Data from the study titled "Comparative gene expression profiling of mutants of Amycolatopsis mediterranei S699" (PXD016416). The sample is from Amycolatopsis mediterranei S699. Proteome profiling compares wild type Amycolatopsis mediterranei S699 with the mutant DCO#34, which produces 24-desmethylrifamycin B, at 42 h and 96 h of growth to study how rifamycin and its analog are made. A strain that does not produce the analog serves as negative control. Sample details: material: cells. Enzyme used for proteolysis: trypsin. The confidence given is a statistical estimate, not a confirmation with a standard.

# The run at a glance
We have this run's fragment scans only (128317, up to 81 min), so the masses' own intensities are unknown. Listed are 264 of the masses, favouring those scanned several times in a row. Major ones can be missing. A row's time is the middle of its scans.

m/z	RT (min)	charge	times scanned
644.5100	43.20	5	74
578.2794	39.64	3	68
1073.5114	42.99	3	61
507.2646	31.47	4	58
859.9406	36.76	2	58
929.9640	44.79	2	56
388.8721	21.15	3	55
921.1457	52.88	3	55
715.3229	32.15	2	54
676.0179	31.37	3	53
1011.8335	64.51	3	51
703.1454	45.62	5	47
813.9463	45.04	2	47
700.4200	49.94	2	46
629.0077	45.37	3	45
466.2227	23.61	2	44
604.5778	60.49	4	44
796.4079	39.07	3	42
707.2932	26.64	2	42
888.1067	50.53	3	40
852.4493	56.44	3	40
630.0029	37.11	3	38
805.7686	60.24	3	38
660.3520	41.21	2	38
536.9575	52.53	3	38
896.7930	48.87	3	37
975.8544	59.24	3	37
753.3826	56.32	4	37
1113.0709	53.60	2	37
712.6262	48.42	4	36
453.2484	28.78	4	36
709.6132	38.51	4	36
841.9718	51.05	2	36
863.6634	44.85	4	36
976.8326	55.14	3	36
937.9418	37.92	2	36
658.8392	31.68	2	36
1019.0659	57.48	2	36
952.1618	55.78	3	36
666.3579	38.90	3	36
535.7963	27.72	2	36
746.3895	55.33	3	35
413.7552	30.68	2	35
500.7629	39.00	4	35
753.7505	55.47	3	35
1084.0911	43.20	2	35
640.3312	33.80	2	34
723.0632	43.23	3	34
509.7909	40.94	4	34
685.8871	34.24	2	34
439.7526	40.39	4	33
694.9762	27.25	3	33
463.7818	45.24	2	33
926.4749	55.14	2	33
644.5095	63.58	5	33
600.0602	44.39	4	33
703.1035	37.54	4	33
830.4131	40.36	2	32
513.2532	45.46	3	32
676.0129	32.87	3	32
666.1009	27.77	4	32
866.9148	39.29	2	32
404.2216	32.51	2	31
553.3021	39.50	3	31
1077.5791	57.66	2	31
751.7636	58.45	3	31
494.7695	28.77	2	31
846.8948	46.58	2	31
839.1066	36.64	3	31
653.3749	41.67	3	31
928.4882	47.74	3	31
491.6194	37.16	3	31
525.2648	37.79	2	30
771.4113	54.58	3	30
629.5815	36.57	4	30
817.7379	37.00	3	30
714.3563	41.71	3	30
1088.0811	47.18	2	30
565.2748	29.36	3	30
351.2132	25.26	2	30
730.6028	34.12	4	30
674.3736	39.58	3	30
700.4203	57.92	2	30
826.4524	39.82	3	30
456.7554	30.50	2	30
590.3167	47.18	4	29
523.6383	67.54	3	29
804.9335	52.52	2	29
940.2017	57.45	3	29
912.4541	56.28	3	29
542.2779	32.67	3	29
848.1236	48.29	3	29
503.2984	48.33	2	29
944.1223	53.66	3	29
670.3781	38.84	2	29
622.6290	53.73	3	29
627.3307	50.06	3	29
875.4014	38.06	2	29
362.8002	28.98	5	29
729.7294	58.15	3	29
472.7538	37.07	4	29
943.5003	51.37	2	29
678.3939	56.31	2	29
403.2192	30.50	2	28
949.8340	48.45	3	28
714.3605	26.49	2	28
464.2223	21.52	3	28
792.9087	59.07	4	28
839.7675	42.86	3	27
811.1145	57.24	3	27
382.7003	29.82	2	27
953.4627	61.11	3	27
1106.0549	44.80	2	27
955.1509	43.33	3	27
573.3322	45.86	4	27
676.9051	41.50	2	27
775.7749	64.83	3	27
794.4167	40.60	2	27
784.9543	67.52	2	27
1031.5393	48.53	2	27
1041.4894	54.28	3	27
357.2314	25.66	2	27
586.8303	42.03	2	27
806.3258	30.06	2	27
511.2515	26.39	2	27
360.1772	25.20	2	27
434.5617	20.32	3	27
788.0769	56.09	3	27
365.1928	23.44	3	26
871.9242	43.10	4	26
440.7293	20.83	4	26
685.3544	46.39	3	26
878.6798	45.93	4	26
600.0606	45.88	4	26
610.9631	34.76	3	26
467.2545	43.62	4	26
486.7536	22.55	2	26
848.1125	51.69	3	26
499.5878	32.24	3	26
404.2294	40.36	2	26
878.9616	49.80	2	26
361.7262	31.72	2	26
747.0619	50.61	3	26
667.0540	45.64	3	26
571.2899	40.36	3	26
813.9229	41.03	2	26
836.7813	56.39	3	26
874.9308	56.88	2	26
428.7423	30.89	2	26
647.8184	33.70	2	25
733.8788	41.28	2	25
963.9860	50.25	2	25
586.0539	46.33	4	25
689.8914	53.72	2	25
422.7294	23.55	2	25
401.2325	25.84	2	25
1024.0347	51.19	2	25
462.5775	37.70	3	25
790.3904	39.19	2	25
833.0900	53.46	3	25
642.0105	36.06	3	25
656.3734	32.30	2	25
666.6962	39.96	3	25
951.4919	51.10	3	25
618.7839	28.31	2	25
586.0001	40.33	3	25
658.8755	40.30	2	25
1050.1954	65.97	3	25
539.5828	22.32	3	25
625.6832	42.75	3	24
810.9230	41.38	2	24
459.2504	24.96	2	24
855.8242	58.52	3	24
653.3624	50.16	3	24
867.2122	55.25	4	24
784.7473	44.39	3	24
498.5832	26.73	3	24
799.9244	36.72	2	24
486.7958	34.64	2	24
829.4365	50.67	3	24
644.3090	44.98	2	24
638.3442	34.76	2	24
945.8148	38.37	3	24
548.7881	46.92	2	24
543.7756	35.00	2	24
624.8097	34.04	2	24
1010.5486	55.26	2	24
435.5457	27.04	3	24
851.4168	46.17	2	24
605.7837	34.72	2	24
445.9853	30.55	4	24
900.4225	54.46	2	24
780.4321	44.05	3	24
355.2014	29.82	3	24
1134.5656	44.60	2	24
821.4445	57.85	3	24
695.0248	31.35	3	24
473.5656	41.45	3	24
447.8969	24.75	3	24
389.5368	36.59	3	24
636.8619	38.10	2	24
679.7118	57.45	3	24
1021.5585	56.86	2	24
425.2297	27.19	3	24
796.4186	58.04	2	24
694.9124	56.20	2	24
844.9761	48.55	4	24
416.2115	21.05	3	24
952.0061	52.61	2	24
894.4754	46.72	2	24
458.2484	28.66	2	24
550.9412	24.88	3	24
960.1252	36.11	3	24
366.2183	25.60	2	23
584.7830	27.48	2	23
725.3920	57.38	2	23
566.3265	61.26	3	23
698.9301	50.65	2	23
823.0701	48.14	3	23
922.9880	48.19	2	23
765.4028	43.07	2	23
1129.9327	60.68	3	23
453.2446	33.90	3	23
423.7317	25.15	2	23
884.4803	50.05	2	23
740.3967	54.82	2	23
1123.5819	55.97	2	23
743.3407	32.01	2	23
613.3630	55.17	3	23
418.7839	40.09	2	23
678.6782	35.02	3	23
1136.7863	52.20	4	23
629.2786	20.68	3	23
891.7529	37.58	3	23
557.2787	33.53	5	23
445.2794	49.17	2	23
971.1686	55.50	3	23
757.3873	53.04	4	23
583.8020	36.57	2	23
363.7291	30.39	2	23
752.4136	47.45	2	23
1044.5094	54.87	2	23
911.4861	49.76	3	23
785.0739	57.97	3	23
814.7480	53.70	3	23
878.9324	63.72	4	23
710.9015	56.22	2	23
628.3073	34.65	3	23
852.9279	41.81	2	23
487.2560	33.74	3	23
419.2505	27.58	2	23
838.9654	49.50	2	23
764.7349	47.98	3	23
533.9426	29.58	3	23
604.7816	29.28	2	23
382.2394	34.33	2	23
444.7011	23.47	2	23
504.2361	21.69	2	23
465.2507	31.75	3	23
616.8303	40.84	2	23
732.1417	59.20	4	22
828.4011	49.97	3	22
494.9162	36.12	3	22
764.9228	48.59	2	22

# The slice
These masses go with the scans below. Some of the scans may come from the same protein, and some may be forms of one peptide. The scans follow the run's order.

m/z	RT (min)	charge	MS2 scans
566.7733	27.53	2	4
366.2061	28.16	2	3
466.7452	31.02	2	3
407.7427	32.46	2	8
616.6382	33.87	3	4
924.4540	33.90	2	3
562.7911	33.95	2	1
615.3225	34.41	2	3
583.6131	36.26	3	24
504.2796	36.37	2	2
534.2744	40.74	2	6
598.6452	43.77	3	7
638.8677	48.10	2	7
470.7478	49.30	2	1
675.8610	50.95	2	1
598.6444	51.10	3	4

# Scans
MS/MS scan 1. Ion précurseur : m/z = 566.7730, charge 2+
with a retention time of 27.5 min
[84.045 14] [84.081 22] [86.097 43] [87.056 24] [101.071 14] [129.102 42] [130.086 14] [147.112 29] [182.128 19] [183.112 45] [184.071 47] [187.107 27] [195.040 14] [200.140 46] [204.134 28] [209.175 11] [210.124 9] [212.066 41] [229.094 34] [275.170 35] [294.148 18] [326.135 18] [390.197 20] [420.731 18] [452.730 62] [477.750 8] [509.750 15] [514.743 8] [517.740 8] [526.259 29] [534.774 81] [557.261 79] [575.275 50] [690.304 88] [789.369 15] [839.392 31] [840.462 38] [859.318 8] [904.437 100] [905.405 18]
Ions assigned: [(147.11, "y1"), (204.13, "y2"), (275.17, "y3"), (390.20, "y4"), (575.28, "y6"), (690.30, "y7"), (789.37, "y8"), (557.26, "b5"), (129.10, "y1-H2O"), (130.09, "y1-NH3"), (187.11, "y2-NH3"), (210.12, "b2-H2O"), (326.14, "b3-NH3"), (101.07, "a1"), (200.14, "a2"), (84.05, "imm. Q-NH3"), (84.08, "imm. K-NH3")]
Candidate: QVDVDGQDAGK as its M+1 isotope
Probability: 90%
Protein: Glycine/betaine ABC transporter periplasmic protein (RAM_00500, A0A9R0U556)

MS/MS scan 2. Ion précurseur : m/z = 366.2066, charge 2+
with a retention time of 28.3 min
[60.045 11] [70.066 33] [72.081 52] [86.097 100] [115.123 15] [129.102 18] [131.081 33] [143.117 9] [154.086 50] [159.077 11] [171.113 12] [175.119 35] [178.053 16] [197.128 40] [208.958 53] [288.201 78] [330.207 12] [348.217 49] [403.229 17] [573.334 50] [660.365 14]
Ions assigned: [(175.12, "y1"), (288.20, "y2"), (403.23, "y3"), (573.33, "y5"), (660.37, "y6"), (159.08, "b2"), (131.08, "a2"), (143.12, "GI-CO internal"), (171.11, "GI internal"), (60.05, "imm. S"), (86.10, "imm. L/I")]
Candidate: ASGIDLR
Probability: 95%
Protein: Segregation and condensation protein B (RAM_30805, A0A9R0UBB0)

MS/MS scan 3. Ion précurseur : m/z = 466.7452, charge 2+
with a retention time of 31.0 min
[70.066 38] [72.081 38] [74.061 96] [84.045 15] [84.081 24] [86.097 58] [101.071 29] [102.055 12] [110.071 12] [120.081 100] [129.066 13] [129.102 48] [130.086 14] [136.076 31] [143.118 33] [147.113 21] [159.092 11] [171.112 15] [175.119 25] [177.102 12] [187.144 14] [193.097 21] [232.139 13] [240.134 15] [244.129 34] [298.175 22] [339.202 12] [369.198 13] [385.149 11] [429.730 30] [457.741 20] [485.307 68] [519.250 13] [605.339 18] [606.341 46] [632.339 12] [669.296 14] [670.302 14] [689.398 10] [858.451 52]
Ions assigned: [(147.11, "y1"), (485.31, "y5"), (689.40, "y7"), (129.10, "y1-H2O"), (130.09, "y1-NH3"), (669.30, "b7-H2O"), (101.07, "a1"), (457.74, "prec-H2O(2+)"), (240.13, "PAA internal"), (339.20, "PAAV internal"), (70.07, "imm. P"), (72.08, "imm. V"), (84.05, "imm. Q-NH3"), (84.08, "imm. K-NH3"), (120.08, "imm. F")]
Candidate: QDGFPAAVK
Probability: 90%
Protein: Glycine/betaine ABC transporter periplasmic protein (RAM_00500, A0A9R0U556)

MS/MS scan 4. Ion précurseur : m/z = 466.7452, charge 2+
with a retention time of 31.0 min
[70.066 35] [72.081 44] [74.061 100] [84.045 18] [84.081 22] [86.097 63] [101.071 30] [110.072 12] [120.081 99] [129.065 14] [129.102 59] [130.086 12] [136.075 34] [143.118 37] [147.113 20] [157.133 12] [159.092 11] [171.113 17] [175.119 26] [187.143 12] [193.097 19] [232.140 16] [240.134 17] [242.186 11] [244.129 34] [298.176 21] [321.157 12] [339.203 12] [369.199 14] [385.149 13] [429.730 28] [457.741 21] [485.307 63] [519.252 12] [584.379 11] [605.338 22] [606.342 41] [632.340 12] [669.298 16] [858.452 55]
Ions assigned: [(147.11, "y1"), (485.31, "y5"), (129.10, "y1-H2O"), (130.09, "y1-NH3"), (669.30, "b7-H2O"), (101.07, "a1"), (457.74, "prec-H2O(2+)"), (240.13, "PAA internal"), (339.20, "PAAV internal"), (70.07, "imm. P"), (72.08, "imm. V"), (84.05, "imm. Q-NH3"), (84.08, "imm. K-NH3"), (120.08, "imm. F")]
Candidate: QDGFPAAVK
Probability: 90%
Protein: Glycine/betaine ABC transporter periplasmic protein (RAM_00500, A0A9R0U556)

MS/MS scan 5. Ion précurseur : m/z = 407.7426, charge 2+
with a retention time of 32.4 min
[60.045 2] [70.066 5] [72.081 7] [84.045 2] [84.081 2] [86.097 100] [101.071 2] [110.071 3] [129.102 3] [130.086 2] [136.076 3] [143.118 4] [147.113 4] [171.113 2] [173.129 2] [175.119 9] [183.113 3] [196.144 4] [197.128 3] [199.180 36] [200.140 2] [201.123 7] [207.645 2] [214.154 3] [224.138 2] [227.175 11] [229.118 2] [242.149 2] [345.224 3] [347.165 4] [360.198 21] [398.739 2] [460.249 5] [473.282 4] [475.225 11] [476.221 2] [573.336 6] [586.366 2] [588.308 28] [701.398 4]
Ions assigned: [(175.12, "y1"), (360.20, "y3"), (475.23, "y4"), (588.31, "y5"), (701.40, "y6"), (227.18, "b2"), (199.18, "a2"), (398.74, "prec-H2O(2+)"), (201.12, "LD-CO internal"), (229.12, "LD internal"), (84.05, "imm. Q-NH3"), (86.10, "imm. L/I"), (101.07, "imm. Q")]
Candidate: LLLDGQR
Probability: 85%
Protein: Segregation and condensation protein B (RAM_30805, A0A9R0UBB0)

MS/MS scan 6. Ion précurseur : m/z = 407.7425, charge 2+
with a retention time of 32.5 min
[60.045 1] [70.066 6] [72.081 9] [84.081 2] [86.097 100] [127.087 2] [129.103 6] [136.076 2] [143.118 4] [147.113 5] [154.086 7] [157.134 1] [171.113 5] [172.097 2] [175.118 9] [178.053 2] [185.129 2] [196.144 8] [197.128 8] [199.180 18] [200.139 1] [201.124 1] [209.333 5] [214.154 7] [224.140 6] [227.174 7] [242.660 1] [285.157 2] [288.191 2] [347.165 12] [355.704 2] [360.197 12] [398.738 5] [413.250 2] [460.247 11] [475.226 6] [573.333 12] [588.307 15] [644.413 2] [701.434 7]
Same precursor as scan 5 and at about the same time. Recurring here: that scan's b2, y1, y3, y4 and y5.
Ions assigned: [(175.12, "y1"), (360.20, "y3"), (475.23, "y4"), (588.31, "y5"), (227.17, "b2"), (199.18, "a2"), (398.74, "prec-H2O(2+)"), (86.10, "imm. L/I")]
Candidate: LLLDGQR
Probability: 60%
Protein: Segregation and condensation protein B (RAM_30805, A0A9R0UBB0), if the peptide is right

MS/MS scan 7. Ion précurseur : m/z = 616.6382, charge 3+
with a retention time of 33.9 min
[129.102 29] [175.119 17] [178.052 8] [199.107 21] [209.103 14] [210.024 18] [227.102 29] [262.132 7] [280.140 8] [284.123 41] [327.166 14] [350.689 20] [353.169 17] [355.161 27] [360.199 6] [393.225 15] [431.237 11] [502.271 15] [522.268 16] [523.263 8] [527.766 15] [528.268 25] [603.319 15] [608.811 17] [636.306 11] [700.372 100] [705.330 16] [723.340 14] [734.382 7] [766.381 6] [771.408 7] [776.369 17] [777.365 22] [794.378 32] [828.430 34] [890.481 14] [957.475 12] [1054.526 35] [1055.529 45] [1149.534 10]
Ions assigned: [(175.12, "y1"), (360.20, "y4"), (431.24, "y5"), (502.27, "y6"), (603.32, "y7"), (700.37, "y8"), (350.69, "y8(2+)"), (771.41, "y9"), (828.43, "y10"), (957.48, "y11"), (1054.53, "y12"), (527.77, "y12(2+)"), (209.10, "b2"), (280.14, "b3"), (393.23, "b4"), (522.27, "b5"), (636.31, "b6"), (723.34, "b7"), (794.38, "b8"), (262.13, "b3-H2O"), (705.33, "b7-H2O"), (353.17, "b7-H2O(2+)"), (776.37, "b8-H2O"), (766.38, "a8"), (199.11, "PT internal"), (227.10, "PE internal"), (284.12, "PEG internal"), (327.17, "GAPT internal"), (355.16, "APEG internal"), (1055.53, "y12 M+1")]
Candidate: HAALENSAPEGAPTAAGGAR
Probability: 99%
Protein: Uncharacterized protein (RAM_34990, A0A9R0P3E7)

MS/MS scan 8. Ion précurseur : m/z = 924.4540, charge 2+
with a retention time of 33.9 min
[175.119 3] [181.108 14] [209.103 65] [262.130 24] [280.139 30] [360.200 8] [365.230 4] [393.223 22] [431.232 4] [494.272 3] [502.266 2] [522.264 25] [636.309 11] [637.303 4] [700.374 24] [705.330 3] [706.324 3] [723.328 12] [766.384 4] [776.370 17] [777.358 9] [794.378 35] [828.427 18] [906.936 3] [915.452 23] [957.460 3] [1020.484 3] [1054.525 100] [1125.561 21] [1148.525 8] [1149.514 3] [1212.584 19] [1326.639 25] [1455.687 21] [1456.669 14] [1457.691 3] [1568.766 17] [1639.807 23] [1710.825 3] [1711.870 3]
The same neutral mass as scan 7, at another charge and at about the same time. Shared peaks include scan 7's y1, y4, y5, y6, y8, y10, y11 and y12.
Ions assigned: [(175.12, "y1"), (360.20, "y4"), (431.23, "y5"), (502.27, "y6"), (700.37, "y8"), (828.43, "y10"), (957.46, "y11"), (1054.53, "y12"), (1125.56, "y13"), (1212.58, "y14"), (1326.64, "y15"), (1455.69, "y16"), (1568.77, "y17"), (1639.81, "y18"), (1710.83, "y19"), (209.10, "b2"), (280.14, "b3"), (393.22, "b4"), (522.26, "b5"), (636.31, "b6"), (723.33, "b7"), (794.38, "b8"), (1020.48, "b10"), (1148.53, "b12"), (262.13, "b3-H2O"), (705.33, "b7-H2O"), (706.32, "b7-NH3"), (776.37, "b8-H2O"), (777.36, "b8-NH3"), (181.11, "a2"), (365.23, "a4"), (494.27, "a5"), (766.38, "a8"), (915.45, "prec-H2O(2+)")]
Candidate: HAALENSAPEGAPTAAGGAR
Probability: 99%
Protein: Uncharacterized protein (RAM_34990, A0A9R0P3E7)

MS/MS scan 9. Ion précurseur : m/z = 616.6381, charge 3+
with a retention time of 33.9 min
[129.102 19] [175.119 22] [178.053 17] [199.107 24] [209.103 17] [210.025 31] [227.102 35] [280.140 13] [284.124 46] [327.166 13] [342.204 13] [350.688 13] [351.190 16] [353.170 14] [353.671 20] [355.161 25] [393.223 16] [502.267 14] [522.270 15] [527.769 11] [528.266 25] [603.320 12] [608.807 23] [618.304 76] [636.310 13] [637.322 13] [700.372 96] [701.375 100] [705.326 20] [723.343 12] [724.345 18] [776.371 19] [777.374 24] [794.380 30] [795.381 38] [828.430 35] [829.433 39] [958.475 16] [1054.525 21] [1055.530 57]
Same precursor as scan 7 and at about the same time. Shared peaks include that scan's y1, y6, y7, y8, y8(2+), y10, y12 and y12(2+).
Ions assigned: [(175.12, "y1"), (502.27, "y6"), (603.32, "y7"), (700.37, "y8"), (350.69, "y8(2+)"), (828.43, "y10"), (1054.53, "y12"), (527.77, "y12(2+)"), (209.10, "b2"), (280.14, "b3"), (393.22, "b4"), (522.27, "b5"), (636.31, "b6"), (723.34, "b7"), (794.38, "b8"), (618.30, "b6-H2O"), (705.33, "b7-H2O"), (353.17, "b7-H2O(2+)"), (776.37, "b8-H2O"), (199.11, "PT internal"), (227.10, "PE internal"), (284.12, "PEG internal"), (327.17, "GAPT internal"), (355.16, "APEG internal")]
Candidate: HAALENSAPEGAPTAAGGAR
Probability: 99%
Protein: Uncharacterized protein (RAM_34990, A0A9R0P3E7)

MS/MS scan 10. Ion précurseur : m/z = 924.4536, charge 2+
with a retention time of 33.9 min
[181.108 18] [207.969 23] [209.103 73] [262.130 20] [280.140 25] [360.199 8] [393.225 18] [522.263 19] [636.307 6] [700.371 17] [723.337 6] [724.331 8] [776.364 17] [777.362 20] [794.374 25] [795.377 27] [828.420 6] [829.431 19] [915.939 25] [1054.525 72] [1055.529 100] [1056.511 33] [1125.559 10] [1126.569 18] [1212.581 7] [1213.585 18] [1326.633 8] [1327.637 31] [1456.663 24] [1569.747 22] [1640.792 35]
The same neutral mass as scan 7, in a different charge state and at about the same time. Shared peaks include scan 7's b5, b6, b7, b8, y4, y8, y10 and y12.
Ions assigned: [(360.20, "y4"), (700.37, "y8"), (828.42, "y10"), (1054.53, "y12"), (1125.56, "y13"), (1212.58, "y14"), (1326.63, "y15"), (209.10, "b2"), (280.14, "b3"), (393.23, "b4"), (522.26, "b5"), (636.31, "b6"), (723.34, "b7"), (794.37, "b8"), (262.13, "b3-H2O"), (776.36, "b8-H2O"), (181.11, "a2"), (915.94, "prec-NH3(2+)")]
Candidate: HAALENSAPEGAPTAAGGAR
Probability: 99%
Protein: Uncharacterized protein (RAM_34990, A0A9R0P3E7)

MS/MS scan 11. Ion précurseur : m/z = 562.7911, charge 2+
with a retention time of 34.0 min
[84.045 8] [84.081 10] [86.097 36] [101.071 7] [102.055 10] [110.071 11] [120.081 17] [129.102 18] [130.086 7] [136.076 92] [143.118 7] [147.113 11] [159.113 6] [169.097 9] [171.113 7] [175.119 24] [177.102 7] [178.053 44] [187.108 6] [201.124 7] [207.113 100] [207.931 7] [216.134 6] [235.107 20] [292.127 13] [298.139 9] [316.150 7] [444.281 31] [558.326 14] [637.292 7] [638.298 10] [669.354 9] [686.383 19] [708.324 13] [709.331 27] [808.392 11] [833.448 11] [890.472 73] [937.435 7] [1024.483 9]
Ions assigned: [(147.11, "y1"), (444.28, "y4"), (558.33, "y5"), (686.38, "y6"), (833.45, "y7"), (890.47, "y8"), (235.11, "b2"), (292.13, "b3"), (129.10, "y1-H2O"), (130.09, "y1-NH3"), (669.35, "y6-NH3"), (207.11, "a2"), (201.12, "TV internal"), (84.05, "imm. Q-NH3"), (84.08, "imm. K-NH3"), (101.07, "imm. Q"), (120.08, "imm. F"), (136.08, "imm. Y")]
Candidate: AYGFQNPTVK
Probability: 99%
Protein: Glycine/betaine ABC transporter periplasmic protein (RAM_00500, A0A9R0U556)

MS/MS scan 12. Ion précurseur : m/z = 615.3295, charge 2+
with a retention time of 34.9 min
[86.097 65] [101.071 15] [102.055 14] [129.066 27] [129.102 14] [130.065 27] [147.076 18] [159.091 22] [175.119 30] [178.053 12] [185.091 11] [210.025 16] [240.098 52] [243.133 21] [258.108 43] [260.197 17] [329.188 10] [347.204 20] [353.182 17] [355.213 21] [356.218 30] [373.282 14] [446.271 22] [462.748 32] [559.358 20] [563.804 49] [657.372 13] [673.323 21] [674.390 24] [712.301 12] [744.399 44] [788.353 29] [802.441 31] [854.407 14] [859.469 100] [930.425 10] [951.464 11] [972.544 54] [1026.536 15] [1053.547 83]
Ions assigned: [(175.12, "y1"), (347.20, "y3"), (446.27, "y4"), (559.36, "y5"), (674.39, "y6"), (802.44, "y8"), (859.47, "y9"), (972.54, "y10"), (258.11, "b2"), (329.19, "y3-H2O"), (240.10, "b2-H2O"), (353.18, "b3-H2O"), (102.06, "a1"), (129.07, "GA internal"), (86.10, "imm. L/I"), (101.07, "imm. Q")]
Candidate: EQLGGADIVTAR
Probability: 99%
Protein: Ribosomal RNA small subunit methyltransferase G (rsmG, A0A9R0PIT9)

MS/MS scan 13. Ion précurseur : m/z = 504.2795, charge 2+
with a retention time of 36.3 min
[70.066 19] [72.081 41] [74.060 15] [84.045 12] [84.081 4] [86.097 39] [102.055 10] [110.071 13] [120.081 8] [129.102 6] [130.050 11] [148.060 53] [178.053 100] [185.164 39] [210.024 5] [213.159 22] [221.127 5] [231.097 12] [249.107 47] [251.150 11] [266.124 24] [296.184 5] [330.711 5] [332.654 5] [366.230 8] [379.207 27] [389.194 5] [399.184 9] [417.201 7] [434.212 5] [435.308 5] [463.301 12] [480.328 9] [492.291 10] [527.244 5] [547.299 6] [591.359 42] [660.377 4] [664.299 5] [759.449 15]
Ions assigned: none made
Candidate: unassigned

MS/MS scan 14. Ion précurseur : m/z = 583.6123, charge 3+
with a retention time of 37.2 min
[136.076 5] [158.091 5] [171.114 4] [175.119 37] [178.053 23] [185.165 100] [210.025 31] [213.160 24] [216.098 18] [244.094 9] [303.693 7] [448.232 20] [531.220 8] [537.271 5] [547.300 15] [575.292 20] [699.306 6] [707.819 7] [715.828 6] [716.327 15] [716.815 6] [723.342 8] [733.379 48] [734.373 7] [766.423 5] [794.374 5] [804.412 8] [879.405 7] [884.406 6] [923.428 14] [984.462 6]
Ions assigned: none made
Candidate: unknown

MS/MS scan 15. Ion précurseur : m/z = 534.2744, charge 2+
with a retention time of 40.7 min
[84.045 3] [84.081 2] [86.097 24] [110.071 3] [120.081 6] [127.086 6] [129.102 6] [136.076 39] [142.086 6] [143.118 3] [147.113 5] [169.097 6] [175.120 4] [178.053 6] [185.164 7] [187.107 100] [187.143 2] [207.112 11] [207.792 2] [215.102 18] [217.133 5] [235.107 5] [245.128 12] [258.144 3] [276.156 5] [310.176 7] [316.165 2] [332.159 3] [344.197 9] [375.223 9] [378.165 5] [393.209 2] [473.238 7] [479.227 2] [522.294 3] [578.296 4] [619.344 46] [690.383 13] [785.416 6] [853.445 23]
Ions assigned: [(147.11, "y1"), (276.16, "y2"), (375.22, "y3"), (522.29, "y4"), (619.34, "y5"), (310.18, "y5(2+)"), (690.38, "y6"), (853.45, "y7"), (215.10, "b2"), (378.17, "b3"), (129.10, "y1-H2O"), (258.14, "y2-H2O"), (187.11, "a2"), (169.10, "AP internal"), (207.11, "YA-CO internal"), (217.13, "PF-CO internal"), (235.11, "YA internal"), (245.13, "PF internal"), (316.17, "APF internal"), (332.16, "YAP internal"), (344.20, "PFV internal"), (473.24, "PFVE internal"), (479.23, "YAPF internal"), (84.05, "imm. E-H2O"), (84.08, "imm. K-NH3"), (120.08, "imm. F"), (136.08, "imm. Y")]
Candidate: DVYAPFVEK
Probability: 99%
Protein: Segregation and condensation protein B (RAM_30805, A0A9R0UBB0)

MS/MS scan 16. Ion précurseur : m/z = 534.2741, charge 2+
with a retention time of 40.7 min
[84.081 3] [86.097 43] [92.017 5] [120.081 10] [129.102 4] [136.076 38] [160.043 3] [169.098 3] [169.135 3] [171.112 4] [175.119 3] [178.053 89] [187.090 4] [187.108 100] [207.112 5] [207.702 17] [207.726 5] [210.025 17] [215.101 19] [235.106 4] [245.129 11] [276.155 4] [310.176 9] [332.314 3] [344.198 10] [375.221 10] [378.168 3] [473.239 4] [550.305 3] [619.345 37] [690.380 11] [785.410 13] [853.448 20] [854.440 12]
The same precursor as scan 15 and at about the same time. Shared peaks include that scan's b2, b3, y2, y3, y5, y5(2+), y6 and y7.
Ions assigned: [(276.16, "y2"), (375.22, "y3"), (619.35, "y5"), (310.18, "y5(2+)"), (690.38, "y6"), (853.45, "y7"), (215.10, "b2"), (378.17, "b3"), (129.10, "y1-H2O"), (187.11, "a2"), (169.10, "AP internal"), (207.11, "YA-CO internal"), (235.11, "YA internal"), (245.13, "PF internal"), (344.20, "PFV internal"), (473.24, "PFVE internal"), (84.08, "imm. K-NH3"), (120.08, "imm. F"), (136.08, "imm. Y")]
Candidate: DVYAPFVEK
Probability: 99%
Protein: Segregation and condensation protein B (RAM_30805, A0A9R0UBB0)

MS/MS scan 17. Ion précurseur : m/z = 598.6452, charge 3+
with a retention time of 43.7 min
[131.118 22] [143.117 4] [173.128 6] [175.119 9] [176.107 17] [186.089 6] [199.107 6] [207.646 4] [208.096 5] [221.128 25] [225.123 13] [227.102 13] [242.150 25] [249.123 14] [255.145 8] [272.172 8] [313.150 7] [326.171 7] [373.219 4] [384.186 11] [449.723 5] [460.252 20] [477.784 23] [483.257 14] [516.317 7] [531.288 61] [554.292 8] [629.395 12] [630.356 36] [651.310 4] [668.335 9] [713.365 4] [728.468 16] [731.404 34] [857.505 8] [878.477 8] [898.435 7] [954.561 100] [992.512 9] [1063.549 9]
Ions assigned: [(175.12, "y1"), (272.17, "y2"), (373.22, "y3"), (460.25, "y4"), (531.29, "y5"), (630.36, "y6"), (731.40, "y7"), (878.48, "y8"), (992.51, "y9"), (1063.55, "y10"), (249.12, "b2"), (255.15, "y2-NH3"), (713.37, "b8-H2O"), (898.44, "b10-H2O"), (221.13, "a2"), (186.09, "AN internal"), (199.11, "TP internal"), (313.15, "PSGA internal"), (384.19, "PSGAA internal"), (483.26, "PSGAAV internal")]
Candidate: FTPSGAAVANFTVASTPR
Probability: 85%
Protein: Single-stranded DNA-binding protein (RAM_47675, A0A9R0UKH7)
Likely interfering peptide: LQPEVLLVER, charge 2, m/z 598.35; its peaks: b2 242.15, y4 516.32, y5 629.40, y6 728.47, y7 857.51, y8 954.56

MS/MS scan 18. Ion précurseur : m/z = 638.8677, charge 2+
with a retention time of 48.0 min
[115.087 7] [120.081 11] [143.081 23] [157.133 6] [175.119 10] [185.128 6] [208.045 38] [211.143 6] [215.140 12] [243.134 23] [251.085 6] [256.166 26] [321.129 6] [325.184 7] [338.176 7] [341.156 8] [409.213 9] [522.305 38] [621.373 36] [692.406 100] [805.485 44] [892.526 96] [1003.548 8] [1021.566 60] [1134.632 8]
Ions assigned: [(175.12, "y1"), (409.21, "y3"), (522.31, "y4"), (621.37, "y5"), (692.41, "y6"), (805.49, "y7"), (892.53, "y8"), (1021.57, "y9"), (1134.63, "y10"), (143.08, "b2"), (256.17, "b3"), (1003.55, "y9-H2O"), (115.09, "a2"), (157.13, "AL-CO internal"), (185.13, "AL internal"), (215.14, "LE-CO internal"), (243.13, "LE internal")]
Candidate: AALESLAVIAYR
Probability: 99%
Protein: Segregation and condensation protein B (RAM_30805, A0A9R0UBB0)

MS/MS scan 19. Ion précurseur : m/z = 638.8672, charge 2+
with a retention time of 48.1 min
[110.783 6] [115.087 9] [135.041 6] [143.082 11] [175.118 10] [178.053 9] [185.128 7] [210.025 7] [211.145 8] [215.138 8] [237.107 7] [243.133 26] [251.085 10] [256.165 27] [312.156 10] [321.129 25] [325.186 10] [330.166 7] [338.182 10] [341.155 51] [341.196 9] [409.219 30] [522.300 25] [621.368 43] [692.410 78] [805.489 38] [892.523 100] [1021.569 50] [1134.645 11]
The same precursor as scan 18 and at about the same time. The peaks in common include scan 18's y3, y4, y5, y6, y7, y8, y9 and y10.
Ions assigned: [(175.12, "y1"), (338.18, "y2"), (409.22, "y3"), (522.30, "y4"), (621.37, "y5"), (692.41, "y6"), (805.49, "y7"), (892.52, "y8"), (1021.57, "y9"), (1134.65, "y10"), (143.08, "b2"), (256.17, "b3"), (115.09, "a2"), (185.13, "AL internal"), (215.14, "LE-CO internal"), (243.13, "LE internal"), (312.16, "LES-H2O internal"), (330.17, "LES internal")]
Candidate: AALESLAVIAYR
Probability: 99%
Protein: Segregation and condensation protein B (RAM_30805, A0A9R0UBB0)

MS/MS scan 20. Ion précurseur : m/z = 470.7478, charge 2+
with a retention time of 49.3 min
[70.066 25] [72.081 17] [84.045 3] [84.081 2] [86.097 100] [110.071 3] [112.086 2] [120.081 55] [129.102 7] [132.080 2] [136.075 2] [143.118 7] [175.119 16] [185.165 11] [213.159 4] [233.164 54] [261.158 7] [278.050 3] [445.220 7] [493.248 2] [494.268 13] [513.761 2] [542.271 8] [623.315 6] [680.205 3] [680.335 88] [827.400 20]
Ions assigned: [(175.12, "y1"), (494.27, "y4"), (623.32, "y5"), (680.34, "y6"), (827.40, "y7"), (261.16, "b2"), (233.16, "a2"), (84.05, "imm. E-H2O"), (86.10, "imm. L/I"), (112.09, "imm. R-NH3"), (120.08, "imm. F")]
Candidate: LFGETFAR
Probability: 99%
Protein: Peptidase S15 (RAM_10945, A0A9R0U7H6)

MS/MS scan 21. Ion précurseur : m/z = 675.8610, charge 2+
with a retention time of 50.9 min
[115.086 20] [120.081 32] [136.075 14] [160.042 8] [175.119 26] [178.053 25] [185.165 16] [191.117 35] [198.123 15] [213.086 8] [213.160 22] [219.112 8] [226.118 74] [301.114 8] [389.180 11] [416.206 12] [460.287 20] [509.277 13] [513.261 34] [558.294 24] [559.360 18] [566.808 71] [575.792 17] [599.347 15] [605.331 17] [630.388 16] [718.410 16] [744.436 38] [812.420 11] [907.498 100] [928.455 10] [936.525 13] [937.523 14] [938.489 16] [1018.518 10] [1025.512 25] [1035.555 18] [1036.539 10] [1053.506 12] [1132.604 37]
Ions assigned: [(175.12, "y1"), (460.29, "y4"), (559.36, "y5"), (630.39, "y6"), (744.44, "y7"), (907.50, "y8"), (1035.56, "y9"), (1132.60, "y10"), (566.81, "y10(2+)"), (219.11, "b2"), (509.28, "y9-H2O(2+)"), (558.29, "y10-NH3(2+)"), (191.12, "a2"), (198.12, "PQ-CO internal"), (226.12, "PQ internal"), (389.18, "PQY internal"), (120.08, "imm. F"), (136.08, "imm. Y")]
Candidate: AFPQYNAVATLR
Probability: 99%
Protein: Glycine/betaine ABC transporter periplasmic protein (RAM_00500, A0A9R0U556)

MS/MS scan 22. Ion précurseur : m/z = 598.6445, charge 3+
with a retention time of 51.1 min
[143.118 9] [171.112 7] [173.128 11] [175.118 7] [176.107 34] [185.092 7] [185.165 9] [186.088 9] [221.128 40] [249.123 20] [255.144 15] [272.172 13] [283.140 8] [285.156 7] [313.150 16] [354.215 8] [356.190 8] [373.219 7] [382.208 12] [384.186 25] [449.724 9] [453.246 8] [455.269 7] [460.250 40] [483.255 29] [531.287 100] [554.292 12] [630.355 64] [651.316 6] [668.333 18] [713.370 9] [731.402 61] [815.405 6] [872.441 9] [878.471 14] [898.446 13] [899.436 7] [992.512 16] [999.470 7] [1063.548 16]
The same precursor as scan 17, but 7 min later. Shared peaks include scan 17's y3, y4, y5, y6, y7, y8, y9 and y10.
Ions assigned: [(175.12, "y1"), (272.17, "y2"), (373.22, "y3"), (460.25, "y4"), (531.29, "y5"), (630.36, "y6"), (731.40, "y7"), (878.47, "y8"), (992.51, "y9"), (1063.55, "y10"), (249.12, "b2"), (255.14, "y2-NH3"), (356.19, "y3-NH3"), (815.41, "y17-NH3(2+)"), (898.45, "b10-H2O"), (221.13, "a2"), (143.12, "AV-CO internal"), (171.11, "AV internal"), (185.09, "PS internal"), (186.09, "AN internal"), (285.16, "VAN internal"), (313.15, "PSGA internal"), (384.19, "PSGAA internal"), (483.26, "PSGAAV internal")]
Candidate: FTPSGAAVANFTVASTPR
Probability: 85%
Protein: Single-stranded DNA-binding protein (RAM_47675, A0A9R0UKH7)

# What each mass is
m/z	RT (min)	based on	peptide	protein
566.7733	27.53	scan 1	QVDVDGQDAGK as its M+1 isotope	Glycine/betaine ABC transporter periplasmic protein (A0A9R0U556)
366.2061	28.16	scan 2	ASGIDLR	Segregation and condensation protein B (A0A9R0UBB0)
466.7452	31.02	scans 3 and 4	QDGFPAAVK	Glycine/betaine ABC transporter periplasmic protein (A0A9R0U556)
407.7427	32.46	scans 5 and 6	LLLDGQR	Segregation and condensation protein B (A0A9R0UBB0)
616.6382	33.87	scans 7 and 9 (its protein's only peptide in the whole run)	HAALENSAPEGAPTAAGGAR	Uncharacterized protein (A0A9R0P3E7) (rests on one peptide)
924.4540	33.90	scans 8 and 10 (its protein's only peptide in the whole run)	HAALENSAPEGAPTAAGGAR	Uncharacterized protein (A0A9R0P3E7) (rests on one peptide)
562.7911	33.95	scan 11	AYGFQNPTVK	Glycine/betaine ABC transporter periplasmic protein (A0A9R0U556)
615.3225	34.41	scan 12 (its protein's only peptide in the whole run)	EQLGGADIVTAR	rsmG (rests on one peptide)
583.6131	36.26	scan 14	unknown	-
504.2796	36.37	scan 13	unknown	-
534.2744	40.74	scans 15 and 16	DVYAPFVEK	Segregation and condensation protein B (A0A9R0UBB0)
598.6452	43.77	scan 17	FTPSGAAVANFTVASTPR	Single-stranded DNA-binding protein (A0A9R0UKH7)
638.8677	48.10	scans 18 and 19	AALESLAVIAYR	Segregation and condensation protein B (A0A9R0UBB0)
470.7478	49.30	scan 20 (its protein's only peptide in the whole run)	LFGETFAR	Peptidase S15 (A0A9R0U7H6) (rests on one peptide)
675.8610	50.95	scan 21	AFPQYNAVATLR	Glycine/betaine ABC transporter periplasmic protein (A0A9R0U556)
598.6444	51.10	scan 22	FTPSGAAVANFTVASTPR	Single-stranded DNA-binding protein (A0A9R0UKH7)

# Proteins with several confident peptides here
- Scans 1, 3, 4, 11 and 21: 4 peptides of Glycine/betaine ABC transporter periplasmic protein (RAM_00500, A0A9R0U556). These scans cover residues 193-211, 253-264 and 296-306 of its 319 residues.
- Scans 2, 5, 15, 16, 18 and 19: 4 peptides of Segregation and condensation protein B (RAM_30805, A0A9R0UBB0). These scans cover residues 152-158, 170-185 and 191-202 of its 280 residues. Scan 6 may belong here too.